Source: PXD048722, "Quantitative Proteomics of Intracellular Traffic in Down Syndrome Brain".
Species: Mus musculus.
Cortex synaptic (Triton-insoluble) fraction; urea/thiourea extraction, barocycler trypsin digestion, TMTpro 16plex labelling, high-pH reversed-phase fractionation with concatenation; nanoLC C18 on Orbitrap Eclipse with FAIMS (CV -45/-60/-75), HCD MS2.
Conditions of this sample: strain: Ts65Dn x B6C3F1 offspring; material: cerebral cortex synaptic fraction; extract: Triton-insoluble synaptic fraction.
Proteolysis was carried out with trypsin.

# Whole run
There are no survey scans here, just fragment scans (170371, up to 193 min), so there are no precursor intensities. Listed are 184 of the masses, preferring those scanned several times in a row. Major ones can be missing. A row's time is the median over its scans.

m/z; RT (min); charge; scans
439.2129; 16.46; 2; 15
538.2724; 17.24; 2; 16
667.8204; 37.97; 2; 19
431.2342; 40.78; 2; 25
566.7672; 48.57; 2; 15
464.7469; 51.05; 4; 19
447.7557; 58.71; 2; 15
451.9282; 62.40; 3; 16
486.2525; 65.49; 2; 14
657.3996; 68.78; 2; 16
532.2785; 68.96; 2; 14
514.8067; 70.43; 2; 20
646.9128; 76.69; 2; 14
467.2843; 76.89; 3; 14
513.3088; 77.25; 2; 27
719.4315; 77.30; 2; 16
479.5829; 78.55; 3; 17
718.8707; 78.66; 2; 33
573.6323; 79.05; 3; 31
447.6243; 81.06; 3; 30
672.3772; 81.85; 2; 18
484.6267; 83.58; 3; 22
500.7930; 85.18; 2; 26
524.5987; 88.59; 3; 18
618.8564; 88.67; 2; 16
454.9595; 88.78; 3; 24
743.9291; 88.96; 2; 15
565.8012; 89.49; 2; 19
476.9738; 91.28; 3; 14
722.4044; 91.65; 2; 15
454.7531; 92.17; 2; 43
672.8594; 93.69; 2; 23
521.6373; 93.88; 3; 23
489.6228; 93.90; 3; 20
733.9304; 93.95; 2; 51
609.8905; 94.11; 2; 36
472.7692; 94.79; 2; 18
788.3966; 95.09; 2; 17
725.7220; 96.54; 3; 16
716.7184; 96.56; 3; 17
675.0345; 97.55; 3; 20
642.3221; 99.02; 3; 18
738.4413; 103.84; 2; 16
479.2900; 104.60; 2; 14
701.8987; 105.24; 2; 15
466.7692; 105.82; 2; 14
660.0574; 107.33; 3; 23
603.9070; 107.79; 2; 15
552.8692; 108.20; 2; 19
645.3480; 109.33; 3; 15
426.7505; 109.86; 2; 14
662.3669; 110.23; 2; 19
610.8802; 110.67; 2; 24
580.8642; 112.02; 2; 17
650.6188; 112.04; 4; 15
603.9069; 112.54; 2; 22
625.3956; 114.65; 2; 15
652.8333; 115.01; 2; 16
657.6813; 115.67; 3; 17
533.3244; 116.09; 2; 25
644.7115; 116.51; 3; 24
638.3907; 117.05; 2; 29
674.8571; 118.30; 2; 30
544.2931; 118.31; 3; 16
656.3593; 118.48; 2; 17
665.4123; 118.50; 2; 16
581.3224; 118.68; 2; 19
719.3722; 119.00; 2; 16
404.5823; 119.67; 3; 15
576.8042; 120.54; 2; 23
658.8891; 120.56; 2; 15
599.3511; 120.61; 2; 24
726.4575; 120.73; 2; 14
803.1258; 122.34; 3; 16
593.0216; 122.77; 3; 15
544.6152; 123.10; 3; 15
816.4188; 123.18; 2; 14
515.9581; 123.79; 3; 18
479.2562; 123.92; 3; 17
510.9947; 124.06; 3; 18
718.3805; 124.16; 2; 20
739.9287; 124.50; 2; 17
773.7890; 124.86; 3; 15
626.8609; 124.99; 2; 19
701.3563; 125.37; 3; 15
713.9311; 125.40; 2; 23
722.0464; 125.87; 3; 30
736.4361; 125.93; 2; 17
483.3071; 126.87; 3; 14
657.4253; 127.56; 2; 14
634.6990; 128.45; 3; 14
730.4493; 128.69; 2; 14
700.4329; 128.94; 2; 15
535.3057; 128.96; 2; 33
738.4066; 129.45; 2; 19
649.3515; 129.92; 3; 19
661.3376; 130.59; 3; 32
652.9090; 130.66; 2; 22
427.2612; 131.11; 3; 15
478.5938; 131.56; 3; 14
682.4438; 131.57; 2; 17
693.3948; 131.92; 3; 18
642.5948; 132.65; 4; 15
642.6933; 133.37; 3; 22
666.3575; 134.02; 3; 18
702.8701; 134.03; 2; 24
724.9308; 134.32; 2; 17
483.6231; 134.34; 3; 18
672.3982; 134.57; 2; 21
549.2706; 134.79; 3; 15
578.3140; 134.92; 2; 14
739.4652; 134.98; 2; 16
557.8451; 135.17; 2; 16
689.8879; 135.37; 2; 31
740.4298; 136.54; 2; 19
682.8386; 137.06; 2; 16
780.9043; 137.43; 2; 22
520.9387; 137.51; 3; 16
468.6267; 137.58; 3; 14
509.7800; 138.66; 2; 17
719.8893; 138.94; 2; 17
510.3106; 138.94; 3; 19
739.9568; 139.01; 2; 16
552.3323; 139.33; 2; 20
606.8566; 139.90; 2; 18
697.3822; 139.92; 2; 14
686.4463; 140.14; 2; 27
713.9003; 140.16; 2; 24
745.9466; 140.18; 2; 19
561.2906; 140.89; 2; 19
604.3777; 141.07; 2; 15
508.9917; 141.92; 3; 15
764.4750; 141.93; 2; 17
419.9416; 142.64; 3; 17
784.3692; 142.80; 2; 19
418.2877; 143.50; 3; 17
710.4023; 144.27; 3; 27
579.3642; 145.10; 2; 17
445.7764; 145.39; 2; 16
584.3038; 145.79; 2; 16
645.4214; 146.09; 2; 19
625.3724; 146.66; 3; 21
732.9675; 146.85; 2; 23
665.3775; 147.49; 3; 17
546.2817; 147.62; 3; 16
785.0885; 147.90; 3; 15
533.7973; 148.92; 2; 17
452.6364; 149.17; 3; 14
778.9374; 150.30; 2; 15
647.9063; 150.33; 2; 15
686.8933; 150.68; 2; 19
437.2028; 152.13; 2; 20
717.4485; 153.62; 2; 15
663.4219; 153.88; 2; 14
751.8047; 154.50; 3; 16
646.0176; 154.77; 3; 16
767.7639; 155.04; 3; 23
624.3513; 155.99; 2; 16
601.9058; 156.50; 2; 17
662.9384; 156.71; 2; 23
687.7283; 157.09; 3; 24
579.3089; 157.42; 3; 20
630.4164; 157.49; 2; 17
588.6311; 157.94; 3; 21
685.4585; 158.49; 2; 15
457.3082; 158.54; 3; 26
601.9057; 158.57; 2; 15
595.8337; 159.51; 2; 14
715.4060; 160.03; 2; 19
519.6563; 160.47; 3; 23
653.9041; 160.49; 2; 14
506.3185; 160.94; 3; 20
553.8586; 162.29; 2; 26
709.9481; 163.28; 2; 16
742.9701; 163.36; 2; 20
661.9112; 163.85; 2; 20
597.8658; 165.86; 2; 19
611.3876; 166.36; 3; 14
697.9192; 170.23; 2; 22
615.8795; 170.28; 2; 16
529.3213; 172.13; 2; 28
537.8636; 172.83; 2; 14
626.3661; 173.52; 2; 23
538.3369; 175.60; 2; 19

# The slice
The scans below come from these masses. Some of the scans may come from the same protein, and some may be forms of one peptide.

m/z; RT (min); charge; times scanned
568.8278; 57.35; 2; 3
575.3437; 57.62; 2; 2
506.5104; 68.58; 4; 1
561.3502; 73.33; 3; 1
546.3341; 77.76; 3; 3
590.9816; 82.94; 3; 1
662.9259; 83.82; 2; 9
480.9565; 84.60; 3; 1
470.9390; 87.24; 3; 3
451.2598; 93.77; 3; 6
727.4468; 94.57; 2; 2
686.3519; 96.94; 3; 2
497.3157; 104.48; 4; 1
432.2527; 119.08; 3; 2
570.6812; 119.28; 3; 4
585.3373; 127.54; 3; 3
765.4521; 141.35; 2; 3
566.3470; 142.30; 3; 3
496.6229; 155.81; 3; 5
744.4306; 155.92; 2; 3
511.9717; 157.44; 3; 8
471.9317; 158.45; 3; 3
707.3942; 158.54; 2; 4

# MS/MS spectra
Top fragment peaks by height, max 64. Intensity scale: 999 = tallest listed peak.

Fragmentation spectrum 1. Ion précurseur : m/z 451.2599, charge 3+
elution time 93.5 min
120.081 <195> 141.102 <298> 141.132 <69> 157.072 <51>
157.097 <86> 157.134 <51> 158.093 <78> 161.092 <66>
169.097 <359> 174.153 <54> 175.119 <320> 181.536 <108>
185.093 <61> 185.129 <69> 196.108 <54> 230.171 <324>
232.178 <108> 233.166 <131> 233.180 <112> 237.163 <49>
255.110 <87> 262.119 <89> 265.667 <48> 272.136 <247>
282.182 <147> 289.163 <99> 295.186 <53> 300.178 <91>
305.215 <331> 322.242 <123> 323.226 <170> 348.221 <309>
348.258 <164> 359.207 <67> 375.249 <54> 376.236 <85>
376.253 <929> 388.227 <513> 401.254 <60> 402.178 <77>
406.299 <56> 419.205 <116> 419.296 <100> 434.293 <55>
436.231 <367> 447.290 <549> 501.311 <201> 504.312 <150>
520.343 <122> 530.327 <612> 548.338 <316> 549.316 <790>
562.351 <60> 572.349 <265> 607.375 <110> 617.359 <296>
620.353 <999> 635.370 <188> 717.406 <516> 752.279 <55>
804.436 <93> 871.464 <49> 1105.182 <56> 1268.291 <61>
Peak assignments: 175.119 is y(1) +R, 289.163 is y(2) +N, 436.231 is y(3) +F, 549.316 is y(4) +L, 620.353 is y(5) +A, 717.406 is y(6) +P, 359.207 is y(6)++, 804.436 is y(7) +S, 376.253 is b(1) +(+304.21)-A, 447.290 is b(2) +A, 548.338 is b(3) +T, 635.370 is b(4) +S, 158.093 is y(1)-NH3, 272.136 is y(2)-NH3, 419.205 is y(3)-NH3, 530.327 is b(3)-H2O, 617.359 is b(4)-H2O, 348.258 is a(1), 419.296 is a(2), 520.343 is a(3), 607.375 is a(4), 141.102 is internal PA-CO, 157.097 is internal SP-CO, 157.134 is internal AL-CO, 169.097 is internal PA, 185.093 is internal SP, 185.129 is internal AL, 262.119 is internal FN, 282.182 is internal PAL, 120.081 is immonium F, 305.215 is cleaved tag
Peptide call: (+304.21)-AATSPALFNR
Probability correct: 0.99

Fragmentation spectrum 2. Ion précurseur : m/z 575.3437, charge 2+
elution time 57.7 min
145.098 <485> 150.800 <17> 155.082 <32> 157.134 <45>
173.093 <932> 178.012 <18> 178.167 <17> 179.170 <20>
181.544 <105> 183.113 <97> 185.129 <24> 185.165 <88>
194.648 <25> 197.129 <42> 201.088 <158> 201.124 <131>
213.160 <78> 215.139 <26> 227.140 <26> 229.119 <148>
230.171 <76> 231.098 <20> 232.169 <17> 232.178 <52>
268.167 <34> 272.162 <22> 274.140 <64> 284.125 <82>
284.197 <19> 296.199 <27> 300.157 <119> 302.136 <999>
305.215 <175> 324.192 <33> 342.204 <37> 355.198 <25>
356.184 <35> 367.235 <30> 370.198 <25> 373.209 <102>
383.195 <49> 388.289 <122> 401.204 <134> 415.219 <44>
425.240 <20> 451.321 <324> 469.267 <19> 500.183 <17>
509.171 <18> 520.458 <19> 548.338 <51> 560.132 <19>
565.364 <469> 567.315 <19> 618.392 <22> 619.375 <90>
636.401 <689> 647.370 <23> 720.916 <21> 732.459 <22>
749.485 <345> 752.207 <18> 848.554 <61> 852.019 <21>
Peak assignments: 451.321 is y(1) +K(+304.21), 565.364 is y(2) +N, 636.401 is y(3) +A, 749.485 is y(4) +L, 848.554 is y(5) +V, 173.093 is b(2) +TA, 302.136 is b(3) +E, 401.204 is b(4) +V, 548.338 is y(2)-NH3, 618.392 is y(3)-H2O, 619.375 is y(3)-NH3, 732.459 is y(4)-NH3, 155.082 is b(2)-H2O, 284.125 is b(3)-H2O, 383.195 is b(4)-H2O, 567.315 is b(6)-H2O, 145.098 is a(2), 274.140 is a(3), 373.209 is a(4), 157.134 is internal LA-CO, 185.129 is internal LA, 185.165 is internal VL-CO, 201.088 is internal AE, 201.124 is internal EV-CO, 213.160 is internal VL, 229.119 is internal EV, 284.197 is internal VLA, 300.157 is internal AEV, 324.192 is internal EVL-H2O, 342.204 is internal EVL, 305.215 is cleaved tag
Peptide call: TAEVLANK(+304.21)
Probability correct: 0.99

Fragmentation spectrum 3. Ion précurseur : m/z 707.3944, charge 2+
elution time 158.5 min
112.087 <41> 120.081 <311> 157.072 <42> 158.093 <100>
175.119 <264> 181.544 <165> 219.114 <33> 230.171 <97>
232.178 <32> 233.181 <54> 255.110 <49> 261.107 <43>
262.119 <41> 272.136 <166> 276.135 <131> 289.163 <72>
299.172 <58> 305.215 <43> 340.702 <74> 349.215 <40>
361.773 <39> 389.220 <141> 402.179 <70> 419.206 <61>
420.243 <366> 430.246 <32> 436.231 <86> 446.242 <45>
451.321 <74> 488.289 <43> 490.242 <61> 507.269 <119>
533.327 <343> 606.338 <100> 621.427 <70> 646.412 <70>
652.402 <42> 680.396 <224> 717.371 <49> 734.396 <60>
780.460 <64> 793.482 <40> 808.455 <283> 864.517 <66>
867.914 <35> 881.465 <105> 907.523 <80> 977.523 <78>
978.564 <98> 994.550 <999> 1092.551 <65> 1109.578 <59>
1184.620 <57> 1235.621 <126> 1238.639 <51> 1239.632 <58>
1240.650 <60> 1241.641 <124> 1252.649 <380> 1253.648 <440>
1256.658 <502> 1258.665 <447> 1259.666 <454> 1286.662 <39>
Peak assignments: 175.119 is y(1) +R, 289.163 is y(2) +N, 436.231 is y(3) +F, 507.269 is y(4) +A, 606.338 is y(5) +V, 734.396 is y(6) +Q, 881.465 is y(7) +F, 994.550 is y(8) +L, 420.243 is b(1) +(+304.21)-D, 533.327 is b(2) +L, 680.396 is b(3) +F, 808.455 is b(4) +Q, 907.523 is b(5) +V, 978.564 is b(6) +A, 158.093 is y(1)-NH3, 272.136 is y(2)-NH3, 419.206 is y(3)-NH3, 490.242 is y(4)-NH3, 717.371 is y(6)-NH3, 977.523 is y(8)-NH3, 652.402 is a(3), 780.460 is a(4), 219.114 is internal AF, 262.119 is internal FN, 276.135 is internal FQ, 299.172 is internal QVA, 389.220 is internal LFQ, 446.242 is internal FQVA, 488.289 is internal LFQV, 112.087 is immonium R-NH3, 120.081 is immonium F, 305.215 is cleaved tag
Peptide call: (+304.21)-DLFQVAFNR
Probability correct: 0.99
Probable second peptide in the scan: (+304.21)-DIIFAVK(+304.21) (2+), giving 451.321 is y(1), 621.427 is y(3), 646.412 is b(3), 793.482 is b(4), 864.517 is b(5)

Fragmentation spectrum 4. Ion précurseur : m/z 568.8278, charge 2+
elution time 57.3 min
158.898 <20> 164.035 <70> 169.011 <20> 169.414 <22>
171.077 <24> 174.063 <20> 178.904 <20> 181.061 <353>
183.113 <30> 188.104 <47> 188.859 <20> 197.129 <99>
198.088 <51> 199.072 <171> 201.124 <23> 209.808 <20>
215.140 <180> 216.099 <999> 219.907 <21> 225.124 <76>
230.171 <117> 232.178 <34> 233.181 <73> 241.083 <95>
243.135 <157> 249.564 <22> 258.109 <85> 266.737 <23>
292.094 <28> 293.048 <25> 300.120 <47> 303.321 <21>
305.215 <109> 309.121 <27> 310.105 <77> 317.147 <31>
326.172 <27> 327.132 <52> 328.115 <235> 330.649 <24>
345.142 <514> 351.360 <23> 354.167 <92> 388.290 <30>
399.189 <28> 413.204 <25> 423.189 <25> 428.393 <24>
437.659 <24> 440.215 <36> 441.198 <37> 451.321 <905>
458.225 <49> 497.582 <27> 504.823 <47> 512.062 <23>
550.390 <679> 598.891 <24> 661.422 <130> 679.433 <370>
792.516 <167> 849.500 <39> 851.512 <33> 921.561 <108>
Peak assignments: 451.321 is y(1) +K(+304.21), 550.390 is y(2) +V, 679.433 is y(3) +E, 792.516 is y(4) +L, 921.561 is y(5) +E, 216.099 is b(2) +SQ, 345.142 is b(3) +E, 458.225 is b(4) +L, 661.422 is y(3)-H2O, 198.088 is b(2)-H2O, 199.072 is b(2)-NH3, 327.132 is b(3)-H2O, 328.115 is b(3)-NH3, 440.215 is b(4)-H2O, 441.198 is b(4)-NH3, 188.104 is a(2), 317.147 is a(3), 215.140 is internal EL-CO, 225.124 is internal EL-H2O, 243.135 is internal EL, 258.109 is internal QE, 305.215 is cleaved tag
Peptide call: SQELEVK(+304.21)
Probability correct: 0.98

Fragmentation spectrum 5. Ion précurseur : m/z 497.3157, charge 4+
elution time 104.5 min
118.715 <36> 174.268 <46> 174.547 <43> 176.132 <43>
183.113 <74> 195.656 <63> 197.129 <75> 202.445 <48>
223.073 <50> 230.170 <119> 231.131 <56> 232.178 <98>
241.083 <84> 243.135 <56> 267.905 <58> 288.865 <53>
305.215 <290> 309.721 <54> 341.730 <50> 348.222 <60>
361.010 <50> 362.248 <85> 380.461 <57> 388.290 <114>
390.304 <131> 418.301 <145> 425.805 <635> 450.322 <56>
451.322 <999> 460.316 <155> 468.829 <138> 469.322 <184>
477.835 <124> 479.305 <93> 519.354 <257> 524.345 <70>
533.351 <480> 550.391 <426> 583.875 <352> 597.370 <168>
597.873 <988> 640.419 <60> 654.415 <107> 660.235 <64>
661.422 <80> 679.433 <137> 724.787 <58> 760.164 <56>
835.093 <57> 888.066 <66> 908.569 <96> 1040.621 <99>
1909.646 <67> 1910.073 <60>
Against scan 4, this peptide measures about 849.59 Da heavier. Shared peaks include that scan's y(1), y(2) and y(3).
Peak assignments: 451.322 is y(1) +K(+304.21), 550.391 is y(2) +V, 679.433 is y(3) +E, 418.301 is b(1) +(+304.21)-I, 425.805 is b(2)++ +K(+304.21), 469.322 is b(3)++ +S, 533.351 is b(4)++ +Q, 597.873 is b(5)++ +E, 654.415 is b(6)++ +L, 661.422 is y(3)-H2O, 460.316 is b(3)-H2O++, 524.345 is b(4)-H2O++, 390.304 is a(1), 243.135 is internal EL, 305.215 is cleaved tag
Peptide call: (+304.21)-IK(+304.21)SQELEVK(+304.21)
Probability correct: 0.99

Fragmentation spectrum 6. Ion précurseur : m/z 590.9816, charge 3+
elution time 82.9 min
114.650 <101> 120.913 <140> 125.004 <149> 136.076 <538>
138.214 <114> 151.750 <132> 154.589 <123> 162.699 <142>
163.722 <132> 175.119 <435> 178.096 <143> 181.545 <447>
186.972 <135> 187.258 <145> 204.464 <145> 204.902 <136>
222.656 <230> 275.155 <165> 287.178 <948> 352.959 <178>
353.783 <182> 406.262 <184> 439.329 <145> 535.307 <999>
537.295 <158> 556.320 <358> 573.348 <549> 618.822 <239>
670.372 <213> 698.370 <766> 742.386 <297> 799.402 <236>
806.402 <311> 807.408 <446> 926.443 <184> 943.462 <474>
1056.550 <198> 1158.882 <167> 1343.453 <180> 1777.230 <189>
Peak assignments: 175.119 is y(1) +R, 222.656 is y(3)++ +RL, 573.348 is y(4) +E, 287.178 is y(4)++, 537.295 is y(9)++, 618.822 is y(10)++ +Y, 406.262 is b(1) +(+304.21)-T, 535.307 is b(2) +E, 698.370 is b(3) +Y, 556.320 is y(4)-NH3, 742.386 is y(6)-NH3, 943.462 is y(8)-NH3, 1056.550 is y(9)-NH3, 670.372 is a(3), 136.076 is immonium Y
Peptide call: (+304.21)-TEYLSNADERLR
Probability correct: 0.99

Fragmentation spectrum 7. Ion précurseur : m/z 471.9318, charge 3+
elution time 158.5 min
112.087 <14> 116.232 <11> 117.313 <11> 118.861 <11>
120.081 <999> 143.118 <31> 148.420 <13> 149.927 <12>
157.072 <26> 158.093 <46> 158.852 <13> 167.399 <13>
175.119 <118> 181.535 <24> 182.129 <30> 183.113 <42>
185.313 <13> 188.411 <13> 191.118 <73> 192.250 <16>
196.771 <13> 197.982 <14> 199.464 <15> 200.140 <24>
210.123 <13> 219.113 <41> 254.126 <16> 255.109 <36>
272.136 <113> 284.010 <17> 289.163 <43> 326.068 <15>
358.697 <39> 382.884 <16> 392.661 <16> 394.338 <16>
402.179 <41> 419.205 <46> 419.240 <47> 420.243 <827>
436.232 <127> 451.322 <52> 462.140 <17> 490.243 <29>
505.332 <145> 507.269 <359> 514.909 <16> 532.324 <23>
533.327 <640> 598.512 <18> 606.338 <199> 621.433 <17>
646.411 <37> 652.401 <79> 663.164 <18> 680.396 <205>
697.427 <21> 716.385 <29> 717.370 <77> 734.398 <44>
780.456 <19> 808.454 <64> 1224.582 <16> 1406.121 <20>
The same neutral mass as scan 3, at another charge and at about the same time. Recurring here: that scan's b(3), b(4), y(1), y(2), y(3), y(4), y(5) and y(6).
Peak assignments: 175.119 is y(1) +R, 289.163 is y(2) +N, 436.232 is y(3) +F, 507.269 is y(4) +A, 606.338 is y(5) +V, 734.398 is y(6) +Q, 420.243 is b(1) +(+304.21)-D, 533.327 is b(2) +L, 680.396 is b(3) +F, 808.454 is b(4) +Q, 158.093 is y(1)-NH3, 272.136 is y(2)-NH3, 419.205 is y(3)-NH3, 490.243 is y(4)-NH3, 717.370 is y(6)-NH3, 505.332 is a(2), 652.401 is a(3), 780.456 is a(4), 191.118 is internal AF-CO, 219.113 is internal AF, 112.087 is immonium R-NH3, 120.081 is immonium F
Peptide call: (+304.21)-DLFQVAFNR
Probability correct: 0.99

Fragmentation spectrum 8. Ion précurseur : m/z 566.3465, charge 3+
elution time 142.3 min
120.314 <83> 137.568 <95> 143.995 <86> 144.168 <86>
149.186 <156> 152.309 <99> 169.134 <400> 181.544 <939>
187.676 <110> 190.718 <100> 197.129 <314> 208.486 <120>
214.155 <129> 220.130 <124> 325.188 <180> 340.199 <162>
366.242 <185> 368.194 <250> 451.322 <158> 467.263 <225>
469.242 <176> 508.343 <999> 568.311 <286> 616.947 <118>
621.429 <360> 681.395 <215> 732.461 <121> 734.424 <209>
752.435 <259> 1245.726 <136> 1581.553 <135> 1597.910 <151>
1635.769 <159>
Peak assignments: 451.322 is y(1) +K(+304.21), 508.343 is y(2) +G, 621.429 is y(3) +L, 469.242 is b(5), 568.311 is b(6) +V, 681.395 is b(7) +L, 752.435 is b(8) +A, 732.461 is y(4)-NH3, 734.424 is b(8)-H2O, 325.188 is internal PVQ, 368.194 is internal PNGV, 467.263 is internal PNGVV
Peptide call: TPNGVVLAPVQLGK(+304.21)
Probability correct: 0.99

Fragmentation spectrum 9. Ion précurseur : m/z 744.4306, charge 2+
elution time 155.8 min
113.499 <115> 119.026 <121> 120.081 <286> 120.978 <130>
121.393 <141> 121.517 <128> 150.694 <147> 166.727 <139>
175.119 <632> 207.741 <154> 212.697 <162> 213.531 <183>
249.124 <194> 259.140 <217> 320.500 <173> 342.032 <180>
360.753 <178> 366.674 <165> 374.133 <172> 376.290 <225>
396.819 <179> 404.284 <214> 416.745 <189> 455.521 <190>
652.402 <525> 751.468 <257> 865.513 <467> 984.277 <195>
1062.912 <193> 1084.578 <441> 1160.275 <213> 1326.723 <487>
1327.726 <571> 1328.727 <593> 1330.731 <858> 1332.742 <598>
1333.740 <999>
Peak assignments: 175.119 is y(1) +R, 1084.578 is y(9), 404.284 is b(1) +(+304.21)-V, 652.402 is b(3) +TF, 751.468 is b(4) +V, 865.513 is b(5) +N, 259.140 is y(2)-NH3, 376.290 is a(1), 120.081 is immonium F
Peptide call: (+304.21)-VTFVNFTVTR
Probability correct: 0.99

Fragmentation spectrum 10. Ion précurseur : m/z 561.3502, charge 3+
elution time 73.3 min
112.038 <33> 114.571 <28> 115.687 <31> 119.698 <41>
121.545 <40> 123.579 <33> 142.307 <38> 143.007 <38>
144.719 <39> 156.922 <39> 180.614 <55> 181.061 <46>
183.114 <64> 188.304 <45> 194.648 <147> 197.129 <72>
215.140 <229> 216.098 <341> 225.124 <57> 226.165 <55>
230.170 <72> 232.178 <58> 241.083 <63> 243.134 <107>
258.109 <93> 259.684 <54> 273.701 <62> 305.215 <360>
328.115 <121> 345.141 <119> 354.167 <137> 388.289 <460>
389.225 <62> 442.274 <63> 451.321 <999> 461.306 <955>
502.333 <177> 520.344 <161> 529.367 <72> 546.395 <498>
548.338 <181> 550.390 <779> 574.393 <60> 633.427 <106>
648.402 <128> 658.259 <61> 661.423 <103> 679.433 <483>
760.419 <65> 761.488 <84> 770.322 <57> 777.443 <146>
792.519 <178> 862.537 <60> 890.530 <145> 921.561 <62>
Compared with scan 5, the neutral mass is about 304.20 Da lighter. Shared peaks include scan 5's y(1), y(2) and y(3). Shifted by that mass, divided by the ion's charge: scan 5's b(2)++ to 273.701.
Peak assignments: 451.321 is y(1) +K(+304.21), 226.165 is y(1)++, 550.390 is y(2) +V, 679.433 is y(3) +E, 792.519 is y(4) +L, 921.561 is y(5) +E, 546.395 is b(2) +IK(+304.21), 273.701 is b(2)++, 633.427 is b(3) +S, 761.488 is b(4) +Q, 890.530 is b(5) +E, 661.423 is y(3)-H2O, 529.367 is b(2)-NH3, 862.537 is a(5), 215.140 is internal EL-CO, 216.098 is internal SQ, 225.124 is internal EL-H2O, 243.134 is internal EL, 258.109 is internal QE, 345.141 is internal SQE, 502.333 is internal K(+304.21)S-H2O, 520.344 is internal K(+304.21)S, 648.402 is internal K(+304.21)SQ, 777.443 is internal K(+304.21)SQE, 305.215 is cleaved tag
Peptide call: IK(+304.21)SQELEVK(+304.21)
Probability correct: 0.99

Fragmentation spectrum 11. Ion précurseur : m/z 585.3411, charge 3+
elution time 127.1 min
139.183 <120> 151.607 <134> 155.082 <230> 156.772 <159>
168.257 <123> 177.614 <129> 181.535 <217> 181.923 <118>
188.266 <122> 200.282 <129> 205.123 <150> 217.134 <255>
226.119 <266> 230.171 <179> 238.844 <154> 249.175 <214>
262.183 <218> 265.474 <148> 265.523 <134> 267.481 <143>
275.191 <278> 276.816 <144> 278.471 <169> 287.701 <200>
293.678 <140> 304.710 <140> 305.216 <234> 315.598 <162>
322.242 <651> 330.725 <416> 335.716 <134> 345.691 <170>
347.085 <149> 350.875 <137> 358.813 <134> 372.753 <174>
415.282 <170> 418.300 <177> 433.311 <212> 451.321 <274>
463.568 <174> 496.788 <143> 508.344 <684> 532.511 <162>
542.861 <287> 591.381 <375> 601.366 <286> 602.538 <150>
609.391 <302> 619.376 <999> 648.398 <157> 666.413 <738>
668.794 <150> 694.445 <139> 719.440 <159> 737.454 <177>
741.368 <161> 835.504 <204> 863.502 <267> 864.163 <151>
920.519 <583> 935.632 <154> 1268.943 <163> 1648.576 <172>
Peak assignments: 451.321 is y(1) +K(+304.21), 508.344 is y(2) +G, 609.391 is y(3) +T, 666.413 is y(4) +G, 737.454 is y(5) +A, 418.300 is b(1) +(+304.21)-L, 619.376 is b(4) +GGS, 863.502 is b(6) +PF, 920.519 is b(7) +G, 433.311 is y(1)-H2O, 591.381 is y(3)-H2O, 648.398 is y(4)-H2O, 719.440 is y(5)-H2O, 601.366 is b(4)-H2O, 835.504 is a(6), 226.119 is internal GPA, 305.216 is cleaved tag
Peptide call: (+304.21)-LGGSPFGPAGTGK(+304.21)
Probability correct: 0.99

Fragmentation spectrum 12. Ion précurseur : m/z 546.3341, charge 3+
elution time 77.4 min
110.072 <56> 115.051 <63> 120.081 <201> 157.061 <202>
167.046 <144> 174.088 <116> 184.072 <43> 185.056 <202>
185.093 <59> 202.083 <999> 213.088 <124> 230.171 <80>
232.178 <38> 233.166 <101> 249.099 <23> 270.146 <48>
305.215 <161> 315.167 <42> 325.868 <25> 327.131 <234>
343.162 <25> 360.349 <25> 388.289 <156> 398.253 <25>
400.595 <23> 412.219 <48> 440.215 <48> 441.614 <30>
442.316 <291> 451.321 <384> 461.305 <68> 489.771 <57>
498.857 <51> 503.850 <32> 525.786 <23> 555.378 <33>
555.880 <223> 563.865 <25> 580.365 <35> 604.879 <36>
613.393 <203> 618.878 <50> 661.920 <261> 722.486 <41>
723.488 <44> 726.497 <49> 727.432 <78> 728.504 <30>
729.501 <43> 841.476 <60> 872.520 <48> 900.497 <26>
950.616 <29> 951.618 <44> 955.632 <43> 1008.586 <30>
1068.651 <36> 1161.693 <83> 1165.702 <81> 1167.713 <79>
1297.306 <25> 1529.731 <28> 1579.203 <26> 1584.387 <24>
Peak assignments: 451.321 is y(1) +K(+304.21), 442.316 is y(2)++ +K(+304.21), 498.857 is y(3)++ +L, 555.880 is y(4)++ +N, 613.393 is y(5)++ +D, 661.920 is y(6)++ +P, 441.614 is y(6)+++, 202.083 is b(2) +SN, 315.167 is b(3) +L, 412.219 is b(4) +P, 604.879 is y(5)-NH3++, 184.072 is b(2)-H2O, 185.056 is b(2)-NH3, 174.088 is a(2), 185.093 is internal PD-CO, 213.088 is internal PD, 327.131 is internal PDN, 343.162 is internal DNL, 440.215 is internal NLPD, 872.520 is internal PDNLK(+304.21), 305.215 is cleaved tag
Peptide call: SNLPDNLK(+304.21)K(+304.21)
Probability correct: 0.99

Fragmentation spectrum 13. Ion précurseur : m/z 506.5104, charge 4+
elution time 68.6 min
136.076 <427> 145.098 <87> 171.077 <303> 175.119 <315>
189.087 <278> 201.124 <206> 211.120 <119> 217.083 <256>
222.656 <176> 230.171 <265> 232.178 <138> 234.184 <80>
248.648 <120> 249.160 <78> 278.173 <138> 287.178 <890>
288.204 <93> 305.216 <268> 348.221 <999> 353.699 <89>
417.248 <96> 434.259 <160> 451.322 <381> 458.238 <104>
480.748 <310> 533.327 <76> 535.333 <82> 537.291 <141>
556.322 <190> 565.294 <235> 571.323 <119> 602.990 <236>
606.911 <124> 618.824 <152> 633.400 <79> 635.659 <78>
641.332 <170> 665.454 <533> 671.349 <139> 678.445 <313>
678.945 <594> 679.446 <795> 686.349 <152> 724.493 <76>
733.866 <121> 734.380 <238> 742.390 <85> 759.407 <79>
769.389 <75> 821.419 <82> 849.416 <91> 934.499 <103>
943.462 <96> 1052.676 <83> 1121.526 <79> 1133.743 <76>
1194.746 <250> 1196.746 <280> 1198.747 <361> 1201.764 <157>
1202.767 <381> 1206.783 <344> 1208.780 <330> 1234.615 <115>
Relative to scan 6, the neutral mass is about 252.09 Da heavier. The peaks in common include scan 6's y(1), y(3)++, y(4)++, y(9)++ and y(10)++.
Peak assignments: 175.119 is y(1) +R, 288.204 is y(2) +L, 222.656 is y(3)++ +R, 287.178 is y(4)++ +E, 759.407 is y(6) +AD, 480.748 is y(8)++ +SN, 537.291 is y(9)++ +L, 618.824 is y(10)++ +Y, 733.866 is y(12)++ +TE, 565.294 is y(14)+++ +AR, 602.990 is y(15)+++ +I, 641.332 is y(16)+++ +D, 217.083 is b(2) +TD, 556.322 is y(4)-NH3, 278.173 is y(4)-H2O++, 671.349 is y(5)-NH3, 742.390 is y(6)-NH3, 943.462 is y(8)-NH3, 769.389 is b(7)-H2O, 189.087 is a(2), 458.238 is internal ARTE, 136.076 is immonium Y
Peptide call: TDIARTEYLSNADERLR
Probability correct: 0.99

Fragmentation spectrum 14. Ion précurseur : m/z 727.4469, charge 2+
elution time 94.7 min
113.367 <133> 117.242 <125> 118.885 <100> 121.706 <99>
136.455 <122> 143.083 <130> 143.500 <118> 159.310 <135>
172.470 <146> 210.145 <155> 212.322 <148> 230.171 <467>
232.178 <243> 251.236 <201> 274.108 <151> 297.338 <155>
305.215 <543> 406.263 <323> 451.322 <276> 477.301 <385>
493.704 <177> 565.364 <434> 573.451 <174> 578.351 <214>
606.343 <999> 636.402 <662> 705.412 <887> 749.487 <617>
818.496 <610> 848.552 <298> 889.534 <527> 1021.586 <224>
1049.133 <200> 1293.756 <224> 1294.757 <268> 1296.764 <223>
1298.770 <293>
Relative to scan 2, the neutral mass is about 304.21 Da heavier. Recurring here: that scan's y(1), y(2), y(3), y(4) and y(5). Moved by the same mass: that scan's b(2) to 477.301, b(3) to 606.343, b(4) to 705.412.
Peak assignments: 451.322 is y(1) +K(+304.21), 565.364 is y(2) +N, 636.402 is y(3) +A, 749.487 is y(4) +L, 848.552 is y(5) +V, 406.263 is b(1) +(+304.21)-T, 477.301 is b(2) +A, 606.343 is b(3) +E, 705.412 is b(4) +V, 818.496 is b(5) +L, 889.534 is b(6) +A, 578.351 is a(3), 305.215 is cleaved tag
Peptide call: (+304.21)-TAEVLANK(+304.21)
Probability correct: 0.99

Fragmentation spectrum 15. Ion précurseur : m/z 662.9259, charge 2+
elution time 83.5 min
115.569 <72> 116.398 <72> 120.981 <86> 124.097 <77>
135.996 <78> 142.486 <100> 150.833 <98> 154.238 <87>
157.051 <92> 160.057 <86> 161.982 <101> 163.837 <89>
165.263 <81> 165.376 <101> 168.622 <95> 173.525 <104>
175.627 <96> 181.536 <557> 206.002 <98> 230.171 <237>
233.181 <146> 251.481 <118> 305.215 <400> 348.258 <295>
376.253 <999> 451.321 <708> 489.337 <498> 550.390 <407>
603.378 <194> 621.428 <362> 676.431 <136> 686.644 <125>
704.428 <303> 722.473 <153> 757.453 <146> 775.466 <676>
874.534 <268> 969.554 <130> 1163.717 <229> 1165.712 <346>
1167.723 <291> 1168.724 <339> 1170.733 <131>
Peak assignments: 451.321 is y(1) +K(+304.21), 550.390 is y(2) +V, 621.428 is y(3) +A, 722.473 is y(4) +T, 376.253 is b(1) +(+304.21)-A, 489.337 is b(2) +I, 603.378 is b(3) +N, 704.428 is b(4) +T, 775.466 is b(5) +A, 874.534 is b(6) +V, 757.453 is b(5)-H2O, 348.258 is a(1), 676.431 is a(4), 305.215 is cleaved tag
Peptide call: (+304.21)-AINTAVK(+304.21)
Probability correct: 0.99

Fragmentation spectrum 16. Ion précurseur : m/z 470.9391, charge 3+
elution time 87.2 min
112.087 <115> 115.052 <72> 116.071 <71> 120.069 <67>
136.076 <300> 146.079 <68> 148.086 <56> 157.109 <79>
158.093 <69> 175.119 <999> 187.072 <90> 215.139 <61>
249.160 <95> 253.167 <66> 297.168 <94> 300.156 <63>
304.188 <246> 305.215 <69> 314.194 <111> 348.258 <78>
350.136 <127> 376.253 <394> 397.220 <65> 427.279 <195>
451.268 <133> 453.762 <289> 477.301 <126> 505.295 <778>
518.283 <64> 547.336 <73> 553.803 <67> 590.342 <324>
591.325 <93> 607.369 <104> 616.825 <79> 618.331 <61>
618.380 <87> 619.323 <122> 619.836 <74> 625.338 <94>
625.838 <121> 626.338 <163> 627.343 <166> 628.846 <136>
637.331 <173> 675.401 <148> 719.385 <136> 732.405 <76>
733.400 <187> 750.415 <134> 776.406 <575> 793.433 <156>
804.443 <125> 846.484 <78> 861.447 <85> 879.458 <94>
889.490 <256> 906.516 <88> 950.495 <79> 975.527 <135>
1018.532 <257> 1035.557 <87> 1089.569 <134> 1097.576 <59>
Peak assignments: 175.119 is y(1) +R, 607.369 is y(4) +YIR, 304.188 is y(4)++, 793.433 is y(6) +GE, 397.220 is y(6)++, 906.516 is y(7) +L, 453.762 is y(7)++, 1035.557 is y(8) +E, 518.283 is y(8)++, 376.253 is b(1) +(+304.21)-A, 505.295 is b(2) +E, 618.380 is b(3) +L, 675.401 is b(4) +G, 804.443 is b(5) +E, 157.109 is y(1)-H2O, 158.093 is y(1)-NH3, 314.194 is y(2)-NH3, 427.279 is y(3)-NH3, 590.342 is y(4)-NH3, 719.385 is y(5)-NH3, 776.406 is y(6)-NH3, 889.490 is y(7)-NH3, 1018.532 is y(8)-NH3, 348.258 is a(1), 477.301 is a(2), 187.072 is internal GE, 300.156 is internal ELG, 350.136 is internal GEY, 112.087 is immonium R-NH3, 136.076 is immonium Y, 305.215 is cleaved tag
Peptide call: (+304.21)-AELGEYIRR
Probability correct: 0.99

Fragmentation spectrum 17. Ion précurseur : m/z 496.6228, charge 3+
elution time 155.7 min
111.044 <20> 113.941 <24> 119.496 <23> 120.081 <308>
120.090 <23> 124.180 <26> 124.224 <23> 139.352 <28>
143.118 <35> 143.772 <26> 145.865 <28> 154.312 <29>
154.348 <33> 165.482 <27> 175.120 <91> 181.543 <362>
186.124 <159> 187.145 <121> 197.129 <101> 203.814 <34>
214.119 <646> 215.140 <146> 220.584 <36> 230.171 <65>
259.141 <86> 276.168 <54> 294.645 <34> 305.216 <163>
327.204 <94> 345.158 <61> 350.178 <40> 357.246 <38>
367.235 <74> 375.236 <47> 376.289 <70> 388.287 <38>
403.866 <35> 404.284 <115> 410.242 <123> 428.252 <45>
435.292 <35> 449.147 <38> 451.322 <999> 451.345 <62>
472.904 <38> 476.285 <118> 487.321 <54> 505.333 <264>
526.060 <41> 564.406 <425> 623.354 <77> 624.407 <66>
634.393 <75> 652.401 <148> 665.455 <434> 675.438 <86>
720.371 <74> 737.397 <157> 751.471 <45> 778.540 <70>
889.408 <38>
The same neutral mass as scan 9, in a different charge state and at about the same time. Shared peaks include scan 9's b(1), b(3), b(4) and y(1).
Peak assignments: 175.120 is y(1) +R, 276.168 is y(2) +T, 375.236 is y(3) +V, 476.285 is y(4) +T, 623.354 is y(5) +F, 737.397 is y(6) +N, 404.284 is b(1) +(+304.21)-V, 505.333 is b(2) +T, 652.401 is b(3) +F, 751.471 is b(4) +V, 259.141 is y(2)-NH3, 720.371 is y(6)-NH3, 487.321 is b(2)-H2O, 634.393 is b(3)-H2O, 376.289 is a(1), 624.407 is a(3), 120.081 is immonium F, 305.216 is cleaved tag
Peptide call: (+304.21)-VTFVNFTVTR
Probability correct: 0.99

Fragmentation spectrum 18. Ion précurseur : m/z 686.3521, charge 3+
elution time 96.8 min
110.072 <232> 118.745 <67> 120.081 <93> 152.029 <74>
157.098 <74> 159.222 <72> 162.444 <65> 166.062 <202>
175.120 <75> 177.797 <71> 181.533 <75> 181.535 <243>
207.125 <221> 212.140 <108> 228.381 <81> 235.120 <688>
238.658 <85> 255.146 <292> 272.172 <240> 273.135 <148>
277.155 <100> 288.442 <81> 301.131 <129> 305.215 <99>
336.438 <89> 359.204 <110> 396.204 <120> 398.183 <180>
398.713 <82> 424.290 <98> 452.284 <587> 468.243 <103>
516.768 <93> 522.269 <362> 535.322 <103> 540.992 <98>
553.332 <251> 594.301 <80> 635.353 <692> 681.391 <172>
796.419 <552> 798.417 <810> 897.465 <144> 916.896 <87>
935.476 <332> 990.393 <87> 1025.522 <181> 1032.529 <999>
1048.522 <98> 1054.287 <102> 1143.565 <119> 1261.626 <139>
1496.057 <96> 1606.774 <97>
Peak assignments: 175.120 is y(1) +R, 272.172 is y(2) +P, 359.204 is y(3) +S, 522.269 is y(4) +Y, 635.353 is y(5) +I, 798.417 is y(6) +Y, 935.476 is y(7) +H, 468.243 is y(7)++, 1032.529 is y(8) +P, 516.768 is y(8)++, 1261.626 is y(10) +TQ, 452.284 is b(1) +(+304.21)-F, 553.332 is b(2) +T, 681.391 is b(3) +Q, 796.419 is b(4) +D, 897.465 is b(5) +T, 1025.522 is b(6) +Q, 255.146 is y(2)-NH3, 1143.565 is y(9)-NH3, 535.322 is b(2)-H2O, 424.290 is a(1), 207.125 is internal PH-CO, 235.120 is internal PH, 273.135 is internal HY-CO, 277.155 is internal YI, 301.131 is internal HY, 398.183 is internal PHY, 110.072 is immonium H, 120.081 is immonium F, 305.215 is cleaved tag
Peptide call: (+304.21)-FTQDTQPHYIYSPR
Probability correct: 0.99

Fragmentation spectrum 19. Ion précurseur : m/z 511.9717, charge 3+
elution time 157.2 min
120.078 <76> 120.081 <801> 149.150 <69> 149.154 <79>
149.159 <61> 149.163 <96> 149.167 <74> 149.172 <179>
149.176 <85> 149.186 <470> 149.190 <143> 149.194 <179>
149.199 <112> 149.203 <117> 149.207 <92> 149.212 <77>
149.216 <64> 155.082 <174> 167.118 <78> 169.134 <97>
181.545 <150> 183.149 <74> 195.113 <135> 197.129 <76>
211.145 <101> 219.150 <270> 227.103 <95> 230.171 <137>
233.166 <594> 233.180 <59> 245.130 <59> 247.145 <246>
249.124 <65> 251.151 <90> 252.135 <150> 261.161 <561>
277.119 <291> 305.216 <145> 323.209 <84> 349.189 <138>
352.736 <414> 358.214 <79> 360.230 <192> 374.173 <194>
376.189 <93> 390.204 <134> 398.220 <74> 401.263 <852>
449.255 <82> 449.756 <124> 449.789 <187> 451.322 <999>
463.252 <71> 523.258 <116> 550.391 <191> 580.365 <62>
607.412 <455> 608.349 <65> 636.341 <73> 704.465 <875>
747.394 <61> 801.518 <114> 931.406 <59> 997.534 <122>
Peak assignments: 451.322 is y(1) +K(+304.21), 550.391 is y(2) +V, 607.412 is y(3) +G, 704.465 is y(4) +P, 352.736 is y(4)++, 801.518 is y(5) +P, 401.263 is y(5)++, 449.789 is y(6)++ +P, 261.161 is b(2) +IF, 360.230 is b(3) +V, 636.341 is b(5) +FE, 233.166 is a(2), 608.349 is a(5), 155.082 is internal PG, 167.118 is internal PP-CO, 195.113 is internal PP, 219.150 is internal FV-CO, 227.103 is internal EP, 247.145 is internal FV, 249.124 is internal FE-CO, 252.135 is internal PPG, 277.119 is internal FE, 349.189 is internal PPPG, 374.173 is internal FEP, 376.189 is internal VFE, 523.258 is internal FVFE, 120.081 is immonium F, 305.216 is cleaved tag
Peptide call: IFVFEPPPGVK(+304.21)
Probability correct: 0.99

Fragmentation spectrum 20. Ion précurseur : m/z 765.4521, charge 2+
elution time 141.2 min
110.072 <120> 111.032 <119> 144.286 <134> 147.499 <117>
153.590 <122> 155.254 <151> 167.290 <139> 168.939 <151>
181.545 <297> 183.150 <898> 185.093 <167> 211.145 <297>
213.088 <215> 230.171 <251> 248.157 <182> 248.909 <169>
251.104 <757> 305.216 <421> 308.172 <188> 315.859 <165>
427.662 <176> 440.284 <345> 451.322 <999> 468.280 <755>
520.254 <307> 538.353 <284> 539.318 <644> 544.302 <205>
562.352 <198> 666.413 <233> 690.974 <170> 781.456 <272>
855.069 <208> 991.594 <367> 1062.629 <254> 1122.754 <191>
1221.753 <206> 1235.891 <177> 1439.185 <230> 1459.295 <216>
Peak assignments: 451.322 is y(1) +K(+304.21), 538.353 is y(2) +S, 781.456 is y(4) +GW, 991.594 is y(6) +PL, 1062.629 is y(7) +A, 468.280 is b(1) +(+304.21)-Y, 539.318 is b(2) +A, 440.284 is a(1), 305.216 is cleaved tag
Peptide call: (+304.21)-YAPLGWSK(+304.21)
Probability correct: 0.99

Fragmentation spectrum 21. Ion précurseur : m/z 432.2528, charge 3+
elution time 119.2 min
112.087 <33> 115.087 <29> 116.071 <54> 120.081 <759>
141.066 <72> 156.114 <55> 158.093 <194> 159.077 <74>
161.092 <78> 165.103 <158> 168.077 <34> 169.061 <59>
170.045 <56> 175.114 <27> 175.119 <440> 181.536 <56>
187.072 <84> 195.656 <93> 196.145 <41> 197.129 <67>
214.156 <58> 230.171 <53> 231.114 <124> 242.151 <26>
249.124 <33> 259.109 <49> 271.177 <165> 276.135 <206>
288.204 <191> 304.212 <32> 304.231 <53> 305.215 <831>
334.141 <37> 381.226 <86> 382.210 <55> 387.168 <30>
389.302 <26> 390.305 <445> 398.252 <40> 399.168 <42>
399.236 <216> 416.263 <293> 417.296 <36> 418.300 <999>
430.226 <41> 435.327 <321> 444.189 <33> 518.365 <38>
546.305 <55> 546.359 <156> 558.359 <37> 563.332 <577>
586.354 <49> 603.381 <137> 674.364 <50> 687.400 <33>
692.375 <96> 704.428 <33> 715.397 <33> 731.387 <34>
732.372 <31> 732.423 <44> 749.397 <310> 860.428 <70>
Peak assignments: 175.119 is y(1) +R, 288.204 is y(2) +L, 416.263 is y(3) +Q, 563.332 is y(4) +F, 692.375 is y(5) +E, 749.397 is y(6) +G, 418.300 is b(1) +(+304.21)-L, 546.359 is b(2) +Q, 603.381 is b(3) +G, 732.423 is b(4) +E, 158.093 is y(1)-NH3, 271.177 is y(2)-NH3, 398.252 is y(3)-H2O, 399.236 is y(3)-NH3, 546.305 is y(4)-NH3, 674.364 is y(5)-H2O, 731.387 is y(6)-H2O, 732.372 is y(6)-NH3, 860.428 is y(7)-NH3, 430.226 is y(7)-H2O++, 586.354 is b(3)-NH3, 715.397 is b(4)-NH3, 390.305 is a(1), 518.365 is a(2), 704.428 is a(4), 159.077 is internal GE-CO, 169.061 is internal GE-H2O, 187.072 is internal GE, 214.156 is internal QL-CO, 242.151 is internal QL, 276.135 is internal FQ, 334.141 is internal GEF, 112.087 is immonium R-NH3, 120.081 is immonium F, 305.215 is cleaved tag
Peptide call: (+304.21)-LQGEFQLR
Probability correct: 0.99

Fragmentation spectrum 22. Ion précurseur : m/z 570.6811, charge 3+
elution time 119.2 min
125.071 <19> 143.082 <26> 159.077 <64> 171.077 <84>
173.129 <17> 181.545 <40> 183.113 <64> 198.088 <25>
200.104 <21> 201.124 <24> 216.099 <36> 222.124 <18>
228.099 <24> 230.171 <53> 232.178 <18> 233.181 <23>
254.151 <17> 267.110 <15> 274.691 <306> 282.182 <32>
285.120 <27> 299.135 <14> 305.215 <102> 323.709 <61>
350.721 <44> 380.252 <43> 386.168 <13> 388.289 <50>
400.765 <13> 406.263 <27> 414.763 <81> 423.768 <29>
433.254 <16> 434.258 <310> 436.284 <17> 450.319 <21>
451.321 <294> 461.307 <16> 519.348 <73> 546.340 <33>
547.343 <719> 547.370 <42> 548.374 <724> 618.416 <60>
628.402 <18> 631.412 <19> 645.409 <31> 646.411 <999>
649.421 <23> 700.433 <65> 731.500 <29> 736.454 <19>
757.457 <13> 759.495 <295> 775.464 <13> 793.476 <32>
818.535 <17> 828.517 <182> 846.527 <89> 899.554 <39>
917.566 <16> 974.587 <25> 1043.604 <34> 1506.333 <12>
Peak assignments: 451.321 is y(1) +K(+304.21), 548.374 is y(2) +P, 274.691 is y(2)++, 649.421 is y(3) +T, 736.454 is y(4) +S, 793.476 is y(5) +G, 434.258 is b(1) +(+304.21)-E, 547.343 is b(2) +I, 646.411 is b(3) +V, 759.495 is b(4) +L, 846.527 is b(5) +S, 917.566 is b(6) +A, 974.587 is b(7) +G, 631.412 is y(3)-H2O, 775.464 is y(5)-H2O, 628.402 is b(3)-H2O, 828.517 is b(5)-H2O, 899.554 is b(6)-H2O, 1043.604 is b(8)-H2O, 406.263 is a(1), 519.348 is a(2), 618.416 is a(3), 731.500 is a(4), 818.535 is a(5), 159.077 is internal SA, 173.129 is internal LS-CO, 183.113 is internal LS-H2O, 198.088 is internal SAG-H2O, 201.124 is internal LS, 216.099 is internal SAG, 305.215 is cleaved tag
Peptide call: (+304.21)-EIVLSAGSTPK(+304.21)
Probability correct: 0.99

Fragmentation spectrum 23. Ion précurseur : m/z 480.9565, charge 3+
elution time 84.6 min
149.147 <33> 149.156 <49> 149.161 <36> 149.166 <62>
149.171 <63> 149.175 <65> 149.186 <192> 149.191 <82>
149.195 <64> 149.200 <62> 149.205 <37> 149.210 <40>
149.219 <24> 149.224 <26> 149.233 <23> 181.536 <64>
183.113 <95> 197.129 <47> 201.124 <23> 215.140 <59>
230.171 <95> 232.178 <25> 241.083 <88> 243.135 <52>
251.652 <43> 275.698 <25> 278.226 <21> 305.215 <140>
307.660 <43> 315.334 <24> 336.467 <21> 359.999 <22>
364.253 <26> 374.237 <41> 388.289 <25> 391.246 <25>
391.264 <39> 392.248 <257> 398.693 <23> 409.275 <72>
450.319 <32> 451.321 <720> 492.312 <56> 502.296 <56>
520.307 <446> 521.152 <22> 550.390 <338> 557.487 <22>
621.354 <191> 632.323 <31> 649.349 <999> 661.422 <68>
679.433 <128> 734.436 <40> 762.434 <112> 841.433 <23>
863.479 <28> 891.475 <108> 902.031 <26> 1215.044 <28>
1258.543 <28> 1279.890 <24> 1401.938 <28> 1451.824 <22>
Relative to scan 4, the neutral mass is about 304.21 Da heavier. Recurring here: scan 4's y(1), y(2) and y(3). Shifted by that mass: scan 4's b(2) to 520.307, b(3) to 649.349, b(4) to 762.434.
Peak assignments: 451.321 is y(1) +K(+304.21), 550.390 is y(2) +V, 275.698 is y(2)++, 679.433 is y(3) +E, 392.248 is b(1) +(+304.21)-S, 520.307 is b(2) +Q, 649.349 is b(3) +E, 762.434 is b(4) +L, 891.475 is b(5) +E, 661.422 is y(3)-H2O, 502.296 is b(2)-H2O, 632.323 is b(3)-NH3, 364.253 is a(1), 492.312 is a(2), 621.354 is a(3), 734.436 is a(4), 863.479 is a(5), 215.140 is internal EL-CO, 243.135 is internal EL, 305.215 is cleaved tag
Peptide call: (+304.21)-SQELEVK(+304.21)
Probability correct: 0.99

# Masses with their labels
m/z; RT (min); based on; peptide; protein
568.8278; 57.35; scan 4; SQELEVK(+304.21); Dync1h1
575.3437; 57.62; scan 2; TAEVLANK(+304.21); Dync1h1
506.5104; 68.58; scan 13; TDIARTEYLSNADERLR; Dync1h1
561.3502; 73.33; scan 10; IK(+304.21)SQELEVK(+304.21); Dync1h1
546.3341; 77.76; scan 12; SNLPDNLK(+304.21)K(+304.21); Dync1h1
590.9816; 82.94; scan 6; (+304.21)-TEYLSNADERLR; Dync1h1
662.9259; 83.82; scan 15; (+304.21)-AINTAVK(+304.21); Dync1h1
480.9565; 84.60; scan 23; (+304.21)-SQELEVK(+304.21); Dync1h1
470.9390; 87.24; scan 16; (+304.21)-AELGEYIRR; Dync1h1
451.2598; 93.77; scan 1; (+304.21)-AATSPALFNR; Dync1h1
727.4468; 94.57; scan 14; (+304.21)-TAEVLANK(+304.21); Dync1h1
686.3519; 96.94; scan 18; (+304.21)-FTQDTQPHYIYSPR; Dync1h1
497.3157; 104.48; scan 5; (+304.21)-IK(+304.21)SQELEVK(+304.21); Dync1h1
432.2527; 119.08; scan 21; (+304.21)-LQGEFQLR; Dync1h1
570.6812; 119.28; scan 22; (+304.21)-EIVLSAGSTPK(+304.21); Dync1h1
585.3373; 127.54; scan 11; (+304.21)-LGGSPFGPAGTGK(+304.21); Dync1h1
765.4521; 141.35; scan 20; (+304.21)-YAPLGWSK(+304.21); Dync1h1
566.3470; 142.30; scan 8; TPNGVVLAPVQLGK(+304.21); Dync1h1
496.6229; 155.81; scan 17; (+304.21)-VTFVNFTVTR; Dync1h1
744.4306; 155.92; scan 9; (+304.21)-VTFVNFTVTR; Dync1h1
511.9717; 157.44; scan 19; IFVFEPPPGVK(+304.21); Dync1h1
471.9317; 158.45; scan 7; (+304.21)-DLFQVAFNR; Dync1h1
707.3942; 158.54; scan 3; (+304.21)-DLFQVAFNR; Dync1h1

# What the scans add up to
- Scans 1, 2, 3, 4, 5, 6, 7, 8, 9, 10, 11, 12, 13, 14, 15, 16, 17, 18, 19, 20, 21, 22 and 23: 18 peptides of Cytoplasmic dynein 1 heavy chain 1 (Dync1h1, Q9JHU4). These scans cover residues 1898-1910, 2024-2032, 2059-2066, 2510-2518, 2642-2655, 2782-2795, 3077-3086, 3222-3230, 3543-3559, 3694-3703, 3732-3739, 3860-3868, 3911-3921, 4081-4087, 4142-4152 and 4194-4201 of its 4644 residues.